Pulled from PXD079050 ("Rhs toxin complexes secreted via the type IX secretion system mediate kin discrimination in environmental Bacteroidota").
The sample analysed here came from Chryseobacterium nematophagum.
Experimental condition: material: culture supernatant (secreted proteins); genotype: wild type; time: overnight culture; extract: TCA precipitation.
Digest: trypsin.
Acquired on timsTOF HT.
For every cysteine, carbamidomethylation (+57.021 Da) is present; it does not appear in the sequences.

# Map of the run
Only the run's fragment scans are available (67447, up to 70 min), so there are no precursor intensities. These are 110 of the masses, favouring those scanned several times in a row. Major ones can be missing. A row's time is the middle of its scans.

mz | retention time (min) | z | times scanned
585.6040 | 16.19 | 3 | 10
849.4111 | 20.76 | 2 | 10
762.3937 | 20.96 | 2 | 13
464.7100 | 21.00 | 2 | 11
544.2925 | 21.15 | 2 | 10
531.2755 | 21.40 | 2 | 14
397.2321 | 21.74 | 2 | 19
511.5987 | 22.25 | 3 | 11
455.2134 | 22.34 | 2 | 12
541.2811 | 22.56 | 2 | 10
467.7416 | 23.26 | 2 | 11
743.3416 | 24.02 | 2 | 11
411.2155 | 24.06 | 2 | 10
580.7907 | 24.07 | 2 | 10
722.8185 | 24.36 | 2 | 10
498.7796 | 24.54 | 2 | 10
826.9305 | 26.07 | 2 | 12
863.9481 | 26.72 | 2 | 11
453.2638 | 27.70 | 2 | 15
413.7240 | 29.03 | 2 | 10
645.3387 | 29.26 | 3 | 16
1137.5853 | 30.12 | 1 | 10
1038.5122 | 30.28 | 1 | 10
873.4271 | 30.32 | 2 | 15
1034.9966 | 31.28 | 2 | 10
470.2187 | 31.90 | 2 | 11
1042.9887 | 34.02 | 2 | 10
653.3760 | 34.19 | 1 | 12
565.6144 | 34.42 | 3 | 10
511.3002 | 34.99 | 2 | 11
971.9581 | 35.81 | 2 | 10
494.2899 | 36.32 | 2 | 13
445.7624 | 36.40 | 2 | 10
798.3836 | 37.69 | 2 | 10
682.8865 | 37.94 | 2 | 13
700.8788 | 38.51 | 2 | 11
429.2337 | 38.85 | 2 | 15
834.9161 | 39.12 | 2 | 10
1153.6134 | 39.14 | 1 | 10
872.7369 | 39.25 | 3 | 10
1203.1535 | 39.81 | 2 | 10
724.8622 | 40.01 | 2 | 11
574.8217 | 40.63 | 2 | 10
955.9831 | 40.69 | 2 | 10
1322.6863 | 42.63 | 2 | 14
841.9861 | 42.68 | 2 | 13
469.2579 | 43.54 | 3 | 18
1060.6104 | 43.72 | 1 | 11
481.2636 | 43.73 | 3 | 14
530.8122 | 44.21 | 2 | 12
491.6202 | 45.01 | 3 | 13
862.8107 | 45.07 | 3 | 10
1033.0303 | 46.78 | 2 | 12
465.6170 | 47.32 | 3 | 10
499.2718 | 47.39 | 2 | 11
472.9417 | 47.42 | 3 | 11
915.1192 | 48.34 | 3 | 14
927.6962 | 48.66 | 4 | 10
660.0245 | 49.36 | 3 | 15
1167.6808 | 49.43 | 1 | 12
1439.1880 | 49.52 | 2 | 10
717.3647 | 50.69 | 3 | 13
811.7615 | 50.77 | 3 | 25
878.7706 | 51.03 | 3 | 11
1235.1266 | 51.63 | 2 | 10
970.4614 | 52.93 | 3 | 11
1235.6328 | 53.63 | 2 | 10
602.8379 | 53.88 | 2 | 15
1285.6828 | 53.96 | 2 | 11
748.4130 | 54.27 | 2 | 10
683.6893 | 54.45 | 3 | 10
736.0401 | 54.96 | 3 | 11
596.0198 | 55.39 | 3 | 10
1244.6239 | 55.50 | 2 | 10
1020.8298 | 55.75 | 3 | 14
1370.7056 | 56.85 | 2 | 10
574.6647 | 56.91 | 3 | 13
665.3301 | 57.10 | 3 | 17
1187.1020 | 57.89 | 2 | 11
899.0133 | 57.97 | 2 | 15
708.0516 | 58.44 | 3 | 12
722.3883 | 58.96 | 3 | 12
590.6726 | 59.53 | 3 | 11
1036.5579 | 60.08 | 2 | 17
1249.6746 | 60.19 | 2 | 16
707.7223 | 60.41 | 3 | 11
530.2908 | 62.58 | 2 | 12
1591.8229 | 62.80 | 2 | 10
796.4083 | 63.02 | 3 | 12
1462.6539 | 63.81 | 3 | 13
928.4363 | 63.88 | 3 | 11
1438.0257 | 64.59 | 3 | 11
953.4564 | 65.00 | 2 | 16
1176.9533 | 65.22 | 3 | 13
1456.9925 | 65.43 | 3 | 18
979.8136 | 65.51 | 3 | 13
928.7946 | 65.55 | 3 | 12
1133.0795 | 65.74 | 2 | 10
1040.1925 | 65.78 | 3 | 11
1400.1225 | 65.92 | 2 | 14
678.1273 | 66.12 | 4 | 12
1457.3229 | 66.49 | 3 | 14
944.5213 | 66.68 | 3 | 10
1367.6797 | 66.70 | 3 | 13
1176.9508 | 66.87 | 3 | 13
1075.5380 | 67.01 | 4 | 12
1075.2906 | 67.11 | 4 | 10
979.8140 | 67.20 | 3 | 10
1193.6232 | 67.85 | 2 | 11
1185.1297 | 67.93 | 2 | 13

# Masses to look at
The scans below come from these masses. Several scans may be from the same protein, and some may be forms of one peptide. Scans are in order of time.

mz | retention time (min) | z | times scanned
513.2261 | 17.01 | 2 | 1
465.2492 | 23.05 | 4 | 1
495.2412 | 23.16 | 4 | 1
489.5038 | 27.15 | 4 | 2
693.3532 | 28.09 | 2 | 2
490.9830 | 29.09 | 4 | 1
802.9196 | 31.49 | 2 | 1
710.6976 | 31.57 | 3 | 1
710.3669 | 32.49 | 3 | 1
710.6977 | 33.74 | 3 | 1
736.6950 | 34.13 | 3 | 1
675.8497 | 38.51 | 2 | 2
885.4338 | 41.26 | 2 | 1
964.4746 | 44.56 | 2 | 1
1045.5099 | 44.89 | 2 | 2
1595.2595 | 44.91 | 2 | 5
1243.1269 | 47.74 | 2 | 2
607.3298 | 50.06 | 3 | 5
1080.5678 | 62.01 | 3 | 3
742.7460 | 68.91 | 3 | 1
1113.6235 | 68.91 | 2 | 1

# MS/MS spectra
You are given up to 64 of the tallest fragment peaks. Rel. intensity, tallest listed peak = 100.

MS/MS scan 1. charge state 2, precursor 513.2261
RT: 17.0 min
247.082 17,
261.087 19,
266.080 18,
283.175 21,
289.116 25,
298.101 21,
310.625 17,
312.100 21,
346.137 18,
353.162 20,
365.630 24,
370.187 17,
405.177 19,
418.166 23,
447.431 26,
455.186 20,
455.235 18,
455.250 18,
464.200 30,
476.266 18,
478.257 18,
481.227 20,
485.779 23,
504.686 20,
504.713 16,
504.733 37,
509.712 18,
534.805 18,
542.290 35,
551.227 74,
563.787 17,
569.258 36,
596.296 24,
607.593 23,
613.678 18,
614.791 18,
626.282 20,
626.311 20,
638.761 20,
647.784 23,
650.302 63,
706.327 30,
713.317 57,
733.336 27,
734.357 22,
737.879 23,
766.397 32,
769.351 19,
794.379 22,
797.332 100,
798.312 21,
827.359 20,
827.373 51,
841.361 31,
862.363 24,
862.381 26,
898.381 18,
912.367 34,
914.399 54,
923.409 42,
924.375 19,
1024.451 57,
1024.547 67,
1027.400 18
ID: VEM(ox)VSDDSK (confident)
From: Biotin carboxyl carrier protein of acetyl-CoA carboxylase (accB, A0A3M7L821)
Peaks accounted for:
y7: 797.332
y5: 551.227
y6: 650.302
y4: 464.200
y7-CH4SO: 733.336
y8-CH4SO: 862.381
precursor-CH4SO 2+: 481.227
y8-NH3 2+: 455.186
precursor-NH3 2+: 504.713

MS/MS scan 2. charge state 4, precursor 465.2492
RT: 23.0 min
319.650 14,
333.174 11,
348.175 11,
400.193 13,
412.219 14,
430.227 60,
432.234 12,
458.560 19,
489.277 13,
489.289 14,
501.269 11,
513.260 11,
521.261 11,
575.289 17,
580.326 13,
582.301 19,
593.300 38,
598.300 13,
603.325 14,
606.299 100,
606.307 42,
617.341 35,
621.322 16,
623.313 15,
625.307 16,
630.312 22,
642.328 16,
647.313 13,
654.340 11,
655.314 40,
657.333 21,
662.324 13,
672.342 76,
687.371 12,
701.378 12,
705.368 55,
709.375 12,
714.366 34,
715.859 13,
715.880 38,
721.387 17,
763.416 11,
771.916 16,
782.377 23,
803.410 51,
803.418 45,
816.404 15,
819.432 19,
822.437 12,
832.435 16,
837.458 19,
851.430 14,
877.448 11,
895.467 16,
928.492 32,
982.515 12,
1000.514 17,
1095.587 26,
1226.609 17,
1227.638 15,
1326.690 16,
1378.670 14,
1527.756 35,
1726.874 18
ID: ISDIGKGHSLEKYPDAK (fairly confident)
From: Uncharacterized protein (D1632_06415, A0A3M7L953)
Peaks accounted for:
y4: 430.227
y5: 593.300
y16 3+: 582.301
y16-H2O: 1726.874
y6: 721.387
y11-H2O: 1226.609
y5-H2O: 575.289
y7-H2O: 832.435
y14 2+: 771.916
b9: 895.467
y4-H2O: 412.219
b7-NH3: 654.340
b9-H2O: 877.448
b14 2+: 763.416
y3: 333.174

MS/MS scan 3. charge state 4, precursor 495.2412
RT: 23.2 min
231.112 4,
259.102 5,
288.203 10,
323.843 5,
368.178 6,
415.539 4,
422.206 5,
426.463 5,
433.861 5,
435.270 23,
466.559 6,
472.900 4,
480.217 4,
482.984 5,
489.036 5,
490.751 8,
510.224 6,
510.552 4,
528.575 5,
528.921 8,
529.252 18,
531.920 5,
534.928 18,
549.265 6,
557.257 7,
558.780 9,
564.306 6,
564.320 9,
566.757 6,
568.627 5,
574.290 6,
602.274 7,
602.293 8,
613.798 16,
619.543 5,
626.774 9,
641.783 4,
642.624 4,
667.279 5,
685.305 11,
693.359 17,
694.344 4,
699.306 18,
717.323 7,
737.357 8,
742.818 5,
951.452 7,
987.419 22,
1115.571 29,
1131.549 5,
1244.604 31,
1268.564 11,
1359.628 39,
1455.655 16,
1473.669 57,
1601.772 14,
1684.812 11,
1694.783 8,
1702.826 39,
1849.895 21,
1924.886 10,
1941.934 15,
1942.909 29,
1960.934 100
ID: QFTKNDEERHEEFIR (confident)
From: Probable ATP-binding protein YbiT (D1631_01175, A0A3M7LGC0)
Peaks accounted for:
y11: 1473.669
y13: 1702.826
y10: 1359.628
y9: 1244.604
y8: 1115.571
y3: 435.270
y14: 1849.895
b11-NH3 2+: 699.306
y5: 693.359
y11-H2O: 1455.655
y9-H2O 2+: 613.798
y12: 1601.772
y13-H2O: 1684.812
b10-NH3: 1268.564
y2: 288.203
y4: 564.320
b5-NH3: 602.293
b6-NH3: 717.323
y13 4+: 426.463
y9 3+: 415.539

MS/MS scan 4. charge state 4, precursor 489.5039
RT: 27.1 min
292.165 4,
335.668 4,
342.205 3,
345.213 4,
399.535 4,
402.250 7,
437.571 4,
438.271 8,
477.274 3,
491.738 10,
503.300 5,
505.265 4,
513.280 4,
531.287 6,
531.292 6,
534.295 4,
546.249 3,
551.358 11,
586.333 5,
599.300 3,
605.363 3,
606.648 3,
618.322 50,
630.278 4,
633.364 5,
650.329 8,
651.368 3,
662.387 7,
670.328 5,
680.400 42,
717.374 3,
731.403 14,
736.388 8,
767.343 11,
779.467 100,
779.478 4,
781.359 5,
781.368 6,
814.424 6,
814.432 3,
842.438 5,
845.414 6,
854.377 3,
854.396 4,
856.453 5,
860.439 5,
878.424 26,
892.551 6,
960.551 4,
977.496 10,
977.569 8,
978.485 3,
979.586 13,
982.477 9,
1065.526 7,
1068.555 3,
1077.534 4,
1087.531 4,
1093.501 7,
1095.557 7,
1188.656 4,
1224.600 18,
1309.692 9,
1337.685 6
ID: unassigned
Several fragments fit a peptide of similar m/z: SIVEIYKK, 2+, precursor 490.29. Ions: y3 438.271, y4 551.358, y5 680.400, y6 779.467, y7 892.551

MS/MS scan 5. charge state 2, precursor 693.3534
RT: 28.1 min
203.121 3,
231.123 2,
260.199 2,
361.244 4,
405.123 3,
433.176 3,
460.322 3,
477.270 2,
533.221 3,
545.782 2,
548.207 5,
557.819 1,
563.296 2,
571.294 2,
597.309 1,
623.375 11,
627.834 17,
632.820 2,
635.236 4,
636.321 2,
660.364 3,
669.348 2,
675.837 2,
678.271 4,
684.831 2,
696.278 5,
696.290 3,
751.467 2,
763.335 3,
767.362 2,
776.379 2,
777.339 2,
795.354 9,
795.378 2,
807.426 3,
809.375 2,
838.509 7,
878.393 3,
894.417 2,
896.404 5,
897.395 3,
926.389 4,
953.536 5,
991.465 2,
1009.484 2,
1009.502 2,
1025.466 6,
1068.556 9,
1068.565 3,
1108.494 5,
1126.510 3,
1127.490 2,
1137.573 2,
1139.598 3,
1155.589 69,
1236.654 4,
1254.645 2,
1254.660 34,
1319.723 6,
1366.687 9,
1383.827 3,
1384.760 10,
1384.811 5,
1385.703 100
ID: MVSDDSKYVTIK (confident)
From: Biotin carboxyl carrier protein of acetyl-CoA carboxylase (accB, A0A3M7L821)
Peaks accounted for:
precursor: 1385.703
y10: 1155.589
y11: 1254.660
y11 2+: 627.834
y5: 623.375
y9: 1068.556
y7: 838.509
b9: 1025.466
b5: 548.207
y8: 953.536
b10-H2O: 1108.494
b8: 926.389
b6: 635.236
y11-H2O: 1236.654
y3: 361.244
y4: 460.322
a2: 203.121
b4: 433.176
b10: 1126.510
b7: 763.335
y6: 751.467
precursor-NH3 2+: 684.831
y10-H2O: 1137.573
y2: 260.199
y8 2+: 477.270

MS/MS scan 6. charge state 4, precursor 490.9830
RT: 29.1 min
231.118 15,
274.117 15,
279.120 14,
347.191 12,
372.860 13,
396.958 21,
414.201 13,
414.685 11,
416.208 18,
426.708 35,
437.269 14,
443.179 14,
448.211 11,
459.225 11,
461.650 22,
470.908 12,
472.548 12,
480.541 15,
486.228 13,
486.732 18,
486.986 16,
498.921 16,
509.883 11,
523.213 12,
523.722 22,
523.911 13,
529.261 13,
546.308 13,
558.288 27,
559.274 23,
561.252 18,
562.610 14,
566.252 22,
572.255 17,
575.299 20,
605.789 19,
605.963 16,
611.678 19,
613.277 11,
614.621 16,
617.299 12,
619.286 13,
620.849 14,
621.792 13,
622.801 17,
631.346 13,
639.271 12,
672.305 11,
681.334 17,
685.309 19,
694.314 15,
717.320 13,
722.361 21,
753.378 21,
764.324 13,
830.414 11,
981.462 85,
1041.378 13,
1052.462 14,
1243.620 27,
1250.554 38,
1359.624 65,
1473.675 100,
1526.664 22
ID: (pyro)-QFTKNDEERHEEFIR (confident)
From: Probable ATP-binding protein YbiT (D1631_01175, A0A3M7LGC0)
Peaks accounted for:
y11: 1473.675
y10: 1359.624
b10-H2O: 1250.554
y8 2+: 558.288
b12: 1526.664
b9 2+: 566.252
precursor-NH3 4+: 486.732
y9 2+: 622.801
precursor-NH3 4+ 13C: 486.986
b6: 717.320
y4-H2O: 546.308
y14 3+: 617.299
b7-H2O 2+: 414.685
y6: 830.414

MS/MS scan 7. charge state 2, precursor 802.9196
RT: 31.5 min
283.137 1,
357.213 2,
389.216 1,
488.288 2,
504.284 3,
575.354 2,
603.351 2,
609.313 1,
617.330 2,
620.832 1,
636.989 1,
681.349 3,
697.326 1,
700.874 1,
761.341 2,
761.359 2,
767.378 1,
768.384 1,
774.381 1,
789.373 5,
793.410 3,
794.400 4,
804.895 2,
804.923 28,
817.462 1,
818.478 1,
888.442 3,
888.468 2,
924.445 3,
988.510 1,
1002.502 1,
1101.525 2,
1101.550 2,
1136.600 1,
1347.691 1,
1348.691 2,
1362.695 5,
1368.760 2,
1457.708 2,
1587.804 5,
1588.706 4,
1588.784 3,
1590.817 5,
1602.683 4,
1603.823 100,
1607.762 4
ID: KEVFVNVGDEVANGK (fairly confident)
From: Biotin carboxyl carrier protein of acetyl-CoA carboxylase (accB, A0A3M7L821)
Peaks accounted for:
y8: 789.373
precursor-NH3 2+: 794.400
y9: 888.442
b4: 504.284
y11: 1101.550
y6: 617.330
b3: 357.213
a5: 575.354
y5: 488.288
b5: 603.351
y13 13C: 1348.691
y13: 1347.691
y4: 389.216
b9: 988.510

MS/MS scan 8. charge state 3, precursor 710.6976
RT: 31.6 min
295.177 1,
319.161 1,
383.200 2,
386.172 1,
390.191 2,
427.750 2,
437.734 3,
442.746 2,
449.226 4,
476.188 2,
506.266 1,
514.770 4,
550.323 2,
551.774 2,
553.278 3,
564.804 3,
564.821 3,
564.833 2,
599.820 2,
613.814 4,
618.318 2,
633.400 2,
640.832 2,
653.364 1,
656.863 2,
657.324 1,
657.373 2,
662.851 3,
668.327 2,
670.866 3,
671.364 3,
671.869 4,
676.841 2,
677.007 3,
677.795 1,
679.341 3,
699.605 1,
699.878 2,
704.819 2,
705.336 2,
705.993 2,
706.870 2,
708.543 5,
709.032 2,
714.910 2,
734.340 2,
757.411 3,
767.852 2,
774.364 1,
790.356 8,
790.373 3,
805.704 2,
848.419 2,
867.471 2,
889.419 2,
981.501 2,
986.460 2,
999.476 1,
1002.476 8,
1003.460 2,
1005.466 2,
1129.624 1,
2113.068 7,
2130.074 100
ID: KPSPDKEVFVNVGDEVAN(deam)GK (leaning)
From: Biotin carboxyl carrier protein of acetyl-CoA carboxylase (accB, A0A3M7L821), if the peptide is right
Peaks accounted for:
precursor: 2130.074
y8: 790.356
b12 2+ 13C2: 671.869
b9 2+: 514.770
b12 2+ 13C: 671.364
b12 2+: 670.866
y10: 1003.460
y6: 618.318
y11 2+: 551.774
y9: 889.419
y4: 390.191
y10-NH3: 986.460
b7-NH3 2+: 383.200
b9-NH3 2+: 506.266
b3-H2O: 295.177
b6: 653.364
y3: 319.161

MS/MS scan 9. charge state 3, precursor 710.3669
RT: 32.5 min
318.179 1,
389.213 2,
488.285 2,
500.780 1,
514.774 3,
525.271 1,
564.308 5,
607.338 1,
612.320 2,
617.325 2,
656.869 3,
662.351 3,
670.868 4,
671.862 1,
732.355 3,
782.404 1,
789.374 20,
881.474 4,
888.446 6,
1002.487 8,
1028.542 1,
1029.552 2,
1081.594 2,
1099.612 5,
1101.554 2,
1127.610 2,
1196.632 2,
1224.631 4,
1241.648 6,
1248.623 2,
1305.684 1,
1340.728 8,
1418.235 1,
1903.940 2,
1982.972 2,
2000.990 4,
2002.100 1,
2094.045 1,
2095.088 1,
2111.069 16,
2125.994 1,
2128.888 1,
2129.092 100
Compared with scan 7, the neutral mass is about 524.25 Da heavier. Recurring here: scan 7's y4, y5, y6, y8, y9 and y11. Moved by the same mass: that scan's b3 to 881.474 (b8 here), b4 to 1028.542 (b9 here), b5 to 1127.610 (b10 here).
ID: KPSPDKEVFVNVGDEVANGK (confident)
From: Biotin carboxyl carrier protein of acetyl-CoA carboxylase (accB, A0A3M7L821)
Peaks accounted for:
precursor: 2129.092
y8: 789.374
b12: 1340.728
y10: 1002.487
b11: 1241.648
y9: 888.446
a10: 1099.612
b10 2+: 564.308
b11-NH3: 1224.631
b12 2+: 670.868
b8: 881.474
y19: 2000.990
b9 2+: 514.774
y7: 732.355
b12-NH3 2+: 662.351
y6: 617.325
y4: 389.213
y12: 1248.623
y11: 1101.554
y18: 1903.940
b11-H2O 2+: 612.320
b19: 1982.972
b9 13C: 1029.552
y5: 488.285
b10: 1127.610
b9: 1028.542
b5: 525.271
b7: 782.404
y3: 318.179

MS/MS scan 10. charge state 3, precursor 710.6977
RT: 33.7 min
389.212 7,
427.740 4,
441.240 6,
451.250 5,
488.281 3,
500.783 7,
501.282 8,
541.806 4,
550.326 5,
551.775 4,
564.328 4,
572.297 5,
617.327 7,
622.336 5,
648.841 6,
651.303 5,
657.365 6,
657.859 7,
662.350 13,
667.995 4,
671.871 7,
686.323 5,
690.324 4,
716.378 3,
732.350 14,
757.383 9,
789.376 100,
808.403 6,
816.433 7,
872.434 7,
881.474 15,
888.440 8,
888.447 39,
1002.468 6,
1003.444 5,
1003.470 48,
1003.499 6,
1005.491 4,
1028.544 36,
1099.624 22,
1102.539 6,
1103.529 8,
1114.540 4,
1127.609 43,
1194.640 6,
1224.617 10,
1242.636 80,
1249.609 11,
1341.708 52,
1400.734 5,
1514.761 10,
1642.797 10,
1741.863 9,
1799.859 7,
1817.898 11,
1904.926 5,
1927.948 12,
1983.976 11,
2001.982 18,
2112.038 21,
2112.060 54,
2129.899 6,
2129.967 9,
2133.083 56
Compared with scan 9, the neutral mass is about 0.99 Da heavier. Shared peaks include that scan's b9, b10, y4, y5, y6, y7, y8 and y9. Moved by the same mass: scan 9's b11 to 1242.636, b12 to 1341.708, b19 to 1983.976, y10 to 1003.470, y11 to 1102.539.
ID: KPSPDKEVFVN(deam)VGDEVANGK (confident)
From: Biotin carboxyl carrier protein of acetyl-CoA carboxylase (accB, A0A3M7L821)
Peaks accounted for:
y8: 789.376
b11: 1242.636
b12: 1341.708
y10: 1003.470
b10: 1127.609
b9: 1028.544
y19: 2001.982
b8: 881.474
y7: 732.350
b12-H2O 2+: 662.350
y17: 1817.898
b19: 1983.976
y12: 1249.609
b11-H2O: 1224.617
b15: 1642.797
b14 2+: 757.383
b16: 1741.863
y9: 888.440
y6: 617.327
y4: 389.212
b8 2+: 441.240
y11: 1102.539
y18: 1904.926
y11 2+: 551.775
y19 3+: 667.995
y5: 488.281

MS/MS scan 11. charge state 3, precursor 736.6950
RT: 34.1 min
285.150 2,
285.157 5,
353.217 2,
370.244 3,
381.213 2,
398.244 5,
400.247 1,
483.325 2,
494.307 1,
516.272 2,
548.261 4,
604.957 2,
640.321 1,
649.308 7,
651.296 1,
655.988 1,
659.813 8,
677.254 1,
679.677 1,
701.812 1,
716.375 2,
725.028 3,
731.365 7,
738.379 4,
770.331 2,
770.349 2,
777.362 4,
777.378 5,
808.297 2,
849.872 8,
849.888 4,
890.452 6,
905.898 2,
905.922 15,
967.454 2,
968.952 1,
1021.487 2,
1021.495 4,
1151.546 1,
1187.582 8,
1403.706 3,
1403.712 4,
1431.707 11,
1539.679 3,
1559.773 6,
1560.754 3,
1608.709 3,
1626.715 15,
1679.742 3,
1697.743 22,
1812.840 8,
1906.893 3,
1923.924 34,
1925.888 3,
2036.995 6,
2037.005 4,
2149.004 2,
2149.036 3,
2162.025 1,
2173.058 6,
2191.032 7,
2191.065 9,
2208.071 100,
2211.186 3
ID: GNILLASHDHEMLQTVCNR (confident)
From: Probable ATP-binding protein YbiT (D1631_01175, A0A3M7LGC0)
Peaks accounted for:
precursor: 2208.071
y16: 1923.924
y14: 1697.743
y13: 1626.715
y15 2+: 905.922
b13: 1431.707
b12 2+: 659.813
b11: 1187.582
y5: 649.308
y7: 890.452
b14: 1559.773
b3: 285.157
b4: 398.244
y17: 2037.005
y8: 1021.495
y4: 548.261
y6: 777.362
a13: 1403.712
y14-H2O: 1679.742
y13-H2O: 1608.709
y12: 1539.679
y16-NH3: 1906.893
a4: 370.244
y12 2+: 770.349
b4-NH3: 381.213
y17 3+: 679.677
b12-NH3 2+: 651.296
y11 2+: 701.812

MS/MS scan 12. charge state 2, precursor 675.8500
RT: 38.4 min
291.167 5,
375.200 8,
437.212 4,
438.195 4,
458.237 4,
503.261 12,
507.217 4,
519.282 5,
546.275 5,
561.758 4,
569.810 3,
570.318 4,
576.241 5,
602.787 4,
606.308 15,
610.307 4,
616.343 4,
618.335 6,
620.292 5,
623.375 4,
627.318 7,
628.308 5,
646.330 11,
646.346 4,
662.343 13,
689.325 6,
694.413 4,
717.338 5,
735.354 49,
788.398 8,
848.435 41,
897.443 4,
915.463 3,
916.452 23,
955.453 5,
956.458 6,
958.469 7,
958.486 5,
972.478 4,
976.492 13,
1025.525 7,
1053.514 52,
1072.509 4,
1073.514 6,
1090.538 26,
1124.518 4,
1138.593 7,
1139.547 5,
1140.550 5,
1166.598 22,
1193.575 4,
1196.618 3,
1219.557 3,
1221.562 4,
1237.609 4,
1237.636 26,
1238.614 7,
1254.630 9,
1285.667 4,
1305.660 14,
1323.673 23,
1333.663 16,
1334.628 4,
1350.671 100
ID: LFNQIESEVSGK (confident)
From: Biotin carboxyl carrier protein of acetyl-CoA carboxylase (accB, A0A3M7L821)
Peaks accounted for:
y7: 735.354
y8: 848.435
y10: 1090.538
y6: 606.308
y9: 976.492
b4: 503.261
b3: 375.200
y10-NH3: 1073.514
y7-H2O: 717.338
y9-H2O: 958.486
y3: 291.167
y5: 519.282
b5: 616.343
y11: 1237.609
y11-H2O 2+: 610.307

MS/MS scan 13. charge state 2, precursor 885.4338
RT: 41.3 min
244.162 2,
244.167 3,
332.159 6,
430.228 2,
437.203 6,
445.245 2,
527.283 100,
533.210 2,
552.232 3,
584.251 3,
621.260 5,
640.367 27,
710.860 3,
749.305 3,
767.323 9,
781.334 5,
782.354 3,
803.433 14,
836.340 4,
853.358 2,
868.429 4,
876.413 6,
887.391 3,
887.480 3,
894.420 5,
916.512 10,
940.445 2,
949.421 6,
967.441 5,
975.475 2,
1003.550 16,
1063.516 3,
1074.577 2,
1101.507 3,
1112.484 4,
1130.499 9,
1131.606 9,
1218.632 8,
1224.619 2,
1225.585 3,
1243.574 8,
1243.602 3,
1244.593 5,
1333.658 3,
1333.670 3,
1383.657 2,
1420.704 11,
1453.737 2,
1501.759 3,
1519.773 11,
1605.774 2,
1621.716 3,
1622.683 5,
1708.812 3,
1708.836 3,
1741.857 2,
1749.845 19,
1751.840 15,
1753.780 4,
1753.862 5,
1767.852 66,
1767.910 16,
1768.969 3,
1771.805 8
ID: YSVSDSGASLYIPGEPK (confident)
From: Uncharacterized protein (D1632_06415, A0A3M7L953)
Peaks accounted for:
y5: 527.283
y6: 640.367
y9: 1003.550
y7: 803.433
y14: 1420.704
y15: 1519.773
y8: 916.512
y11: 1131.606
b11: 1130.499
b8: 767.323
b12: 1243.574
y12: 1218.632
b3-H2O: 332.159
b4: 437.203
b10-H2O: 949.421
precursor-H2O 2+: 876.413
b10: 967.441
b6-H2O: 621.260
b9-H2O: 836.340
b11-H2O: 1112.484
y14 2+: 710.860
b8-H2O: 749.305
b5: 552.232
b12-H2O: 1225.585
y15-H2O: 1501.759
y13: 1333.658
y2: 244.167
y4: 430.228
y10: 1074.577
b16-H2O: 1605.774

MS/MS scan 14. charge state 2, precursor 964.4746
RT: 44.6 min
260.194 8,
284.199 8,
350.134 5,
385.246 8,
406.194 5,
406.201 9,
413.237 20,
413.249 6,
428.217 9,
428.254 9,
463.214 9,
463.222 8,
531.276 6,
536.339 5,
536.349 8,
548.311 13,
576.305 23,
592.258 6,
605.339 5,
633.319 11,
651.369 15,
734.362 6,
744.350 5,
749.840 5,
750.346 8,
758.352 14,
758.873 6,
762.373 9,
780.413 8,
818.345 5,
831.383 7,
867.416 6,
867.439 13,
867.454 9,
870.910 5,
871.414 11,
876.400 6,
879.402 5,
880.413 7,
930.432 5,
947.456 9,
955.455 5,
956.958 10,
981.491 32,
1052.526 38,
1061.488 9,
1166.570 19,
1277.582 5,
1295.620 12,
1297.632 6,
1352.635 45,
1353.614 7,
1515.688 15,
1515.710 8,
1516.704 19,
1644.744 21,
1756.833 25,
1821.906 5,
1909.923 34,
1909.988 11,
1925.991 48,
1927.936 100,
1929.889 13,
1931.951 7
ID: GILEYGENANSEDYIIK (confident)
From: Uncharacterized protein (D1632_06415, A0A3M7L953)
Peaks accounted for:
precursor: 1927.936
y12: 1352.635
y9: 1052.526
y8: 981.491
b5: 576.305
y14: 1644.744
b4: 413.237
y10: 1166.570
y13 13C: 1516.704
y5: 651.369
y13: 1515.688
y13 2+: 758.352
y7: 867.439
a5: 548.311
y11: 1295.620
b6: 633.319
b9: 947.456
b7: 762.373
b10: 1061.488
y6: 780.413
a4: 385.246
b3: 284.199
internal-LEYG: 463.222
y13-NH3 2+ 13C: 750.346
y2: 260.194
b8: 876.400
b7-H2O: 744.350
y4: 536.339
precursor-H2O 2+: 955.455
b9-NH3: 930.432
y15 2+: 879.402
internal-LEY: 406.194
y13-NH3 2+: 749.840
y15-NH3 2+: 870.910
b12: 1277.582
internal-EYG: 350.134

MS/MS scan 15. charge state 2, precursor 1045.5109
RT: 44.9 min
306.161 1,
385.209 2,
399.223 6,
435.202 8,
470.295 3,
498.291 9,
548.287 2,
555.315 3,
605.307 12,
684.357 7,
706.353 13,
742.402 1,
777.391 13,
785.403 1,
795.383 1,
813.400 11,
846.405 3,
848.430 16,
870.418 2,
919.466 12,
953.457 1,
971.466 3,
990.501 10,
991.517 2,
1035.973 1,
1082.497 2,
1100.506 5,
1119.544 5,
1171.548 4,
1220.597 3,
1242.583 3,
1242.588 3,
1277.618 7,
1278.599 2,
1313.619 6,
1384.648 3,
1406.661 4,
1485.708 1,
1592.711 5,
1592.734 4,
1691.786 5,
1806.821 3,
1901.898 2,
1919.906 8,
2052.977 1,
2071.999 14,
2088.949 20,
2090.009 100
ID: GIIDREM(ox)TYDEYLAEKK (fairly confident)
From: Probable ATP-binding protein YbiT (D1631_01175, A0A3M7LGC0)
Peaks accounted for:
precursor: 2090.009
b7-H2O: 813.400
y15: 1919.906
b6: 684.357
b4: 399.223
y13: 1691.786
y11: 1406.661
y10-NH3: 1242.588
y14: 1806.821
b5: 555.315
y13 2+: 846.405
y15-H2O: 1901.898

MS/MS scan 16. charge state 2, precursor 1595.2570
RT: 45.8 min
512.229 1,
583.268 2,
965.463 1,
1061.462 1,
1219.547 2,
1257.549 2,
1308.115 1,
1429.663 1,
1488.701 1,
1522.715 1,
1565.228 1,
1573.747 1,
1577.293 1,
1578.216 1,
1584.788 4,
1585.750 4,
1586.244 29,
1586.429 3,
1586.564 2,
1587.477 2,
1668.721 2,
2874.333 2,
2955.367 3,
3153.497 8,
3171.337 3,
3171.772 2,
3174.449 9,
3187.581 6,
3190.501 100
ID: no confident match

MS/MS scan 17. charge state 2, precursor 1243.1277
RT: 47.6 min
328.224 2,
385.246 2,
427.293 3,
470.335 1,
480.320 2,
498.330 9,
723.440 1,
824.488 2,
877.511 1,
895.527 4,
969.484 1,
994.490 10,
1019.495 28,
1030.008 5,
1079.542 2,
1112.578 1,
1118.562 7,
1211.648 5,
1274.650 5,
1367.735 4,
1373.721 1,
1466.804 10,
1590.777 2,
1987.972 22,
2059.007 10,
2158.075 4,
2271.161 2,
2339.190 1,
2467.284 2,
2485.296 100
ID: not identified
Several fragments fit a peptide of similar m/z: TLIVAPQTAGCVGVVPM(ox)QCLQVK, 2+, precursor 1243.13. Ions: b3 328.224, b4 427.293, b5 498.330, b7 723.440, b8 824.488, b9 895.527, y8 1019.495, b11 1112.578, y9 1118.562, b12 1211.648, b14 1367.735, y12 1373.721, b15 1466.804, y14 1590.777, y18 1987.972, y19 2059.007, y20 2158.075, y21 2271.161, b22 2339.190

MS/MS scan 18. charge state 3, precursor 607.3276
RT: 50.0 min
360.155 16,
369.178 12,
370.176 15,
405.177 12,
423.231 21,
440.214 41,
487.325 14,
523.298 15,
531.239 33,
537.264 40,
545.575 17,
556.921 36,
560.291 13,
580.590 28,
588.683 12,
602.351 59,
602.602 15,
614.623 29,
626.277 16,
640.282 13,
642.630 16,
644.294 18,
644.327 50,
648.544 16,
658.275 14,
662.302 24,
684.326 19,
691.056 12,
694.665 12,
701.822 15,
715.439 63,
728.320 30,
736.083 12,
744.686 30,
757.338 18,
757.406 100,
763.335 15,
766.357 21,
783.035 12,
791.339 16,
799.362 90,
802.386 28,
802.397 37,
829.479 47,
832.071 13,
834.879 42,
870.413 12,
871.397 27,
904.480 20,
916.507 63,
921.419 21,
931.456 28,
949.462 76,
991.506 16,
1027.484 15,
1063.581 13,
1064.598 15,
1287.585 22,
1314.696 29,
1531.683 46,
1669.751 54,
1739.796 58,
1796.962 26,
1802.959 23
ID: TKDGELLFSNIDLNLK (confident)
From: Probable ATP-binding protein YbiT (D1631_01175, A0A3M7LGC0)
Peaks accounted for:
b7: 757.406
y8: 916.507
y6: 715.439
y5: 602.351
b6: 644.327
y7: 829.479
b5: 531.239
b8: 904.480
b9: 991.506
y4: 487.325
y9: 1063.581

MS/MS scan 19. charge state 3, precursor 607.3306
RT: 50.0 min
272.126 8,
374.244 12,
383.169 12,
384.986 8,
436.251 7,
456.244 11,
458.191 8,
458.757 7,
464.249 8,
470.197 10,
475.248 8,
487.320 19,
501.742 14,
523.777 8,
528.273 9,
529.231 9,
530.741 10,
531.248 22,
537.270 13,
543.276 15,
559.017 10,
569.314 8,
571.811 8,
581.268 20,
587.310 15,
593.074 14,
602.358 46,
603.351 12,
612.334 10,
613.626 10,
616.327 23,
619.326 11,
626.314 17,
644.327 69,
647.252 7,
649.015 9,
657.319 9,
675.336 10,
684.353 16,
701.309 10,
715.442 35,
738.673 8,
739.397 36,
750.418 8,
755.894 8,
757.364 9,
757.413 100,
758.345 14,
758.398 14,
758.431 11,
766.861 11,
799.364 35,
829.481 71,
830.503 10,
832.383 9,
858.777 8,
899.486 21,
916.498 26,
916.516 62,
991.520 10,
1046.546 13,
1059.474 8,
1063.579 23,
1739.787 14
Same precursor as scan 18 and at about the same time. Shared peaks include that scan's b7, b9, y4, y5, y6, y7, y8 and y9.
ID: TKDGELLFSNIDLNLK (confident)
From: Probable ATP-binding protein YbiT (D1631_01175, A0A3M7LGC0)
Peaks accounted for:
b7: 757.413
y7: 829.481
b6: 644.327
y8: 916.516
y5: 602.358
b7-H2O: 739.397
y6: 715.442
y9: 1063.579
b5: 531.248
y8-NH3: 899.486
y4: 487.320
b6-H2O: 626.314
y9-NH3: 1046.546
y3: 374.244
b9: 991.520
y9-NH3 2+: 523.777
y8 2+: 458.757

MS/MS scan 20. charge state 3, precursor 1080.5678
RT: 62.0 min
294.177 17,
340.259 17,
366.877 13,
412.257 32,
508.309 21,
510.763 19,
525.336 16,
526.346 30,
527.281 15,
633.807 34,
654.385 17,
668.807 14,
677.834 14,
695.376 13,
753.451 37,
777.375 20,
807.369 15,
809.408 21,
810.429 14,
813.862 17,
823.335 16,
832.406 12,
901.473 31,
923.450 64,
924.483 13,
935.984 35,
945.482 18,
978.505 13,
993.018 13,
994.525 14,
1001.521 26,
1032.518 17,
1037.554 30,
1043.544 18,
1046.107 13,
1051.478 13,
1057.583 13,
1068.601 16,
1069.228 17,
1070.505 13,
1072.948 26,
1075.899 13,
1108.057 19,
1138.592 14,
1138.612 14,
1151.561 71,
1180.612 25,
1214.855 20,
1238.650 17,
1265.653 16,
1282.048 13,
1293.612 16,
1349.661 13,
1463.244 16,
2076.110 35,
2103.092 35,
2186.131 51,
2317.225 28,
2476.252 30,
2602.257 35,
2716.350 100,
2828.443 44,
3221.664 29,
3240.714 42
ID: ANILLLDEPTNHLDLESITTLNNSLSNFK (fairly confident)
From: Probable ATP-binding protein YbiT (D1631_01175, A0A3M7LGC0)
Peaks accounted for:
y8: 923.450
b20-H2O: 2186.131
y25: 2828.443
b7: 753.451
b17-H2O 2+: 935.984
b19: 2103.092
y23: 2602.257
b4: 412.257
b16 2+: 901.473
b21: 2317.225
b18 2+: 1001.521
b5-NH3: 508.309
y7: 809.408
b19-NH3 2+: 1043.544
y2: 294.177
y11: 1238.650
internal-ILL: 340.259
b5: 525.336
y6: 695.376
y24-NH3 2+: 1349.661
b18-NH3 2+: 993.018

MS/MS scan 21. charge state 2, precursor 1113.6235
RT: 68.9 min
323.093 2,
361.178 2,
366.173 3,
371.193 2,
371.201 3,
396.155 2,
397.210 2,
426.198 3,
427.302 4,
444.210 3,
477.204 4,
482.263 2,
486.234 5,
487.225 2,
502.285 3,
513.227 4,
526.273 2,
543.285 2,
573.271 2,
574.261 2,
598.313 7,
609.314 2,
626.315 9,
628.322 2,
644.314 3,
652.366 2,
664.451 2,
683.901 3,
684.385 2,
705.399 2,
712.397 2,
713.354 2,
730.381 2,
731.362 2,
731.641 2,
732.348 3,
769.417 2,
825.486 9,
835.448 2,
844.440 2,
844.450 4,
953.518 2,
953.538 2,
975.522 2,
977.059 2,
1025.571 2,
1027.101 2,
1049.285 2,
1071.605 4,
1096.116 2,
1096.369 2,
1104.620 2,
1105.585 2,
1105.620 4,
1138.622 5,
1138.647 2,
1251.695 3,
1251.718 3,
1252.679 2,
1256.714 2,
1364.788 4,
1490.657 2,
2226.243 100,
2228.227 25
ID: SSVSTSISLLLNAQLIIDHSK (confident)
From: Transcriptional regulator (D1632_10575, A0A3M7LB83)
Peaks accounted for:
precursor: 2226.243
y7: 825.486
y10: 1138.622
y4: 486.234
y12: 1364.788
b5-H2O: 444.210
y3: 371.201
y11: 1251.695
b7-H2O: 644.314
b9-H2O: 844.440
b4: 361.178
y18 2+: 977.059
b8-H2O: 731.362
y8: 953.538
y6: 712.397
b10: 975.522
precursor-H2O 2+: 1104.620

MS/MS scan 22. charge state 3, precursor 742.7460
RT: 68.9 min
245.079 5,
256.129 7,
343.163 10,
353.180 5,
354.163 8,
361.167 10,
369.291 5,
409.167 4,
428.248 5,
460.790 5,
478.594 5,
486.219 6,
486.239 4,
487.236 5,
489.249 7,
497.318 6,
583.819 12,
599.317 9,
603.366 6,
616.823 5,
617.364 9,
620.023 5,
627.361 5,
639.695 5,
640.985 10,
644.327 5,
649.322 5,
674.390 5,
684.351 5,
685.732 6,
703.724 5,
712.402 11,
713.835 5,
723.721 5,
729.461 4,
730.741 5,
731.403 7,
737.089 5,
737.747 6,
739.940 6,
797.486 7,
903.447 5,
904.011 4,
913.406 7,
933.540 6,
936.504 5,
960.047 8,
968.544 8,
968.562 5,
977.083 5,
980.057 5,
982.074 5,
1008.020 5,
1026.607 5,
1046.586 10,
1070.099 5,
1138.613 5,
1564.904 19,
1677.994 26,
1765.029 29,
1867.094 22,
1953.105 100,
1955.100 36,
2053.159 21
Same neutral mass as scan 21, in a different charge state and at about the same time. The peaks in common include that scan's y4, y6 and y10.
ID: SSVSTSISLLLNAQLIIDHSK (confident)
From: Transcriptional regulator (D1632_10575, A0A3M7LB83)
Peaks accounted for:
y18: 1953.105
y16: 1765.029
y15: 1677.994
y14: 1564.904
y6: 712.402
b4: 361.167
b4-H2O: 343.163
y5: 599.317
y18-NH3 2+: 968.544
b3-H2O: 256.129
y17 2+: 933.540
y12-NH3 2+: 674.390
y19 2+: 1026.607
y10: 1138.613
b7-H2O: 644.327
y20 2+: 1070.099
y8-NH3: 936.504
y4: 486.239

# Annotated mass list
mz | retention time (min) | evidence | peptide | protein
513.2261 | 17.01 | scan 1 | VEM(ox)VSDDSK | accB
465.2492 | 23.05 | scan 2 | ISDIGKGHSLEKYPDAK | Uncharacterized protein (A0A3M7L953)
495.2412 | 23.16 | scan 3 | QFTKNDEERHEEFIR | Probable ATP-binding protein YbiT (A0A3M7LGC0)
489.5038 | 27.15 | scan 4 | unknown | -
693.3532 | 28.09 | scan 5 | MVSDDSKYVTIK | accB
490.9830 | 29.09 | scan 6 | (pyro)-QFTKNDEERHEEFIR | Probable ATP-binding protein YbiT (A0A3M7LGC0)
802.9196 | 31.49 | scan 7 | KEVFVNVGDEVANGK | accB
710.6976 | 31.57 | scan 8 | KPSPDKEVFVNVGDEVAN(deam)GK (uncertain) | accB, if the peptide is right
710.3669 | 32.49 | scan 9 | KPSPDKEVFVNVGDEVANGK | accB
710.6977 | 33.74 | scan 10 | KPSPDKEVFVN(deam)VGDEVANGK | accB
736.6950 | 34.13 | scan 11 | GNILLASHDHEMLQTVCNR | Probable ATP-binding protein YbiT (A0A3M7LGC0)
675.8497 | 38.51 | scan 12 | LFNQIESEVSGK | accB
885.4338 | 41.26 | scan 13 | YSVSDSGASLYIPGEPK | Uncharacterized protein (A0A3M7L953)
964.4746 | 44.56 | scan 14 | GILEYGENANSEDYIIK | Uncharacterized protein (A0A3M7L953)
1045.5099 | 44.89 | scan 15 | GIIDREM(ox)TYDEYLAEKK | Probable ATP-binding protein YbiT (A0A3M7LGC0)
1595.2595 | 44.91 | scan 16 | unknown | -
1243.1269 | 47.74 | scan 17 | unknown | -
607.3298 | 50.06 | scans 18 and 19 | TKDGELLFSNIDLNLK | Probable ATP-binding protein YbiT (A0A3M7LGC0)
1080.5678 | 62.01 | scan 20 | ANILLLDEPTNHLDLESITTLNNSLSNFK | Probable ATP-binding protein YbiT (A0A3M7LGC0)
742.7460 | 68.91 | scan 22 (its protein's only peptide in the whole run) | SSVSTSISLLLNAQLIIDHSK | Transcriptional regulator (A0A3M7LB83) (rests on one peptide)
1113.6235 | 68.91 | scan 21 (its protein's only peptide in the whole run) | SSVSTSISLLLNAQLIIDHSK | Transcriptional regulator (A0A3M7LB83) (rests on one peptide)

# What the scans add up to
- Scans 1, 5, 7, 9, 10 and 12: 5 peptides of Biotin carboxyl carrier protein of acetyl-CoA carboxylase (accB, A0A3M7L821). These scans cover residues 74-87, 97-116 and 126-137 of its 161 residues. Scan 8 may belong here too.
- Scans 2, 13 and 14: 3 peptides of Uncharacterized protein (D1632_06415, A0A3M7L953). These scans cover residues 3-19 and 78-111 of its 145 residues.
- Scans 3, 6, 11, 15, 18, 19 and 20: 5 peptides of Probable ATP-binding protein YbiT (D1631_01175, A0A3M7LGC0). These scans cover residues 328-343, 407-421, 459-506 and 514-530 of its 540 residues.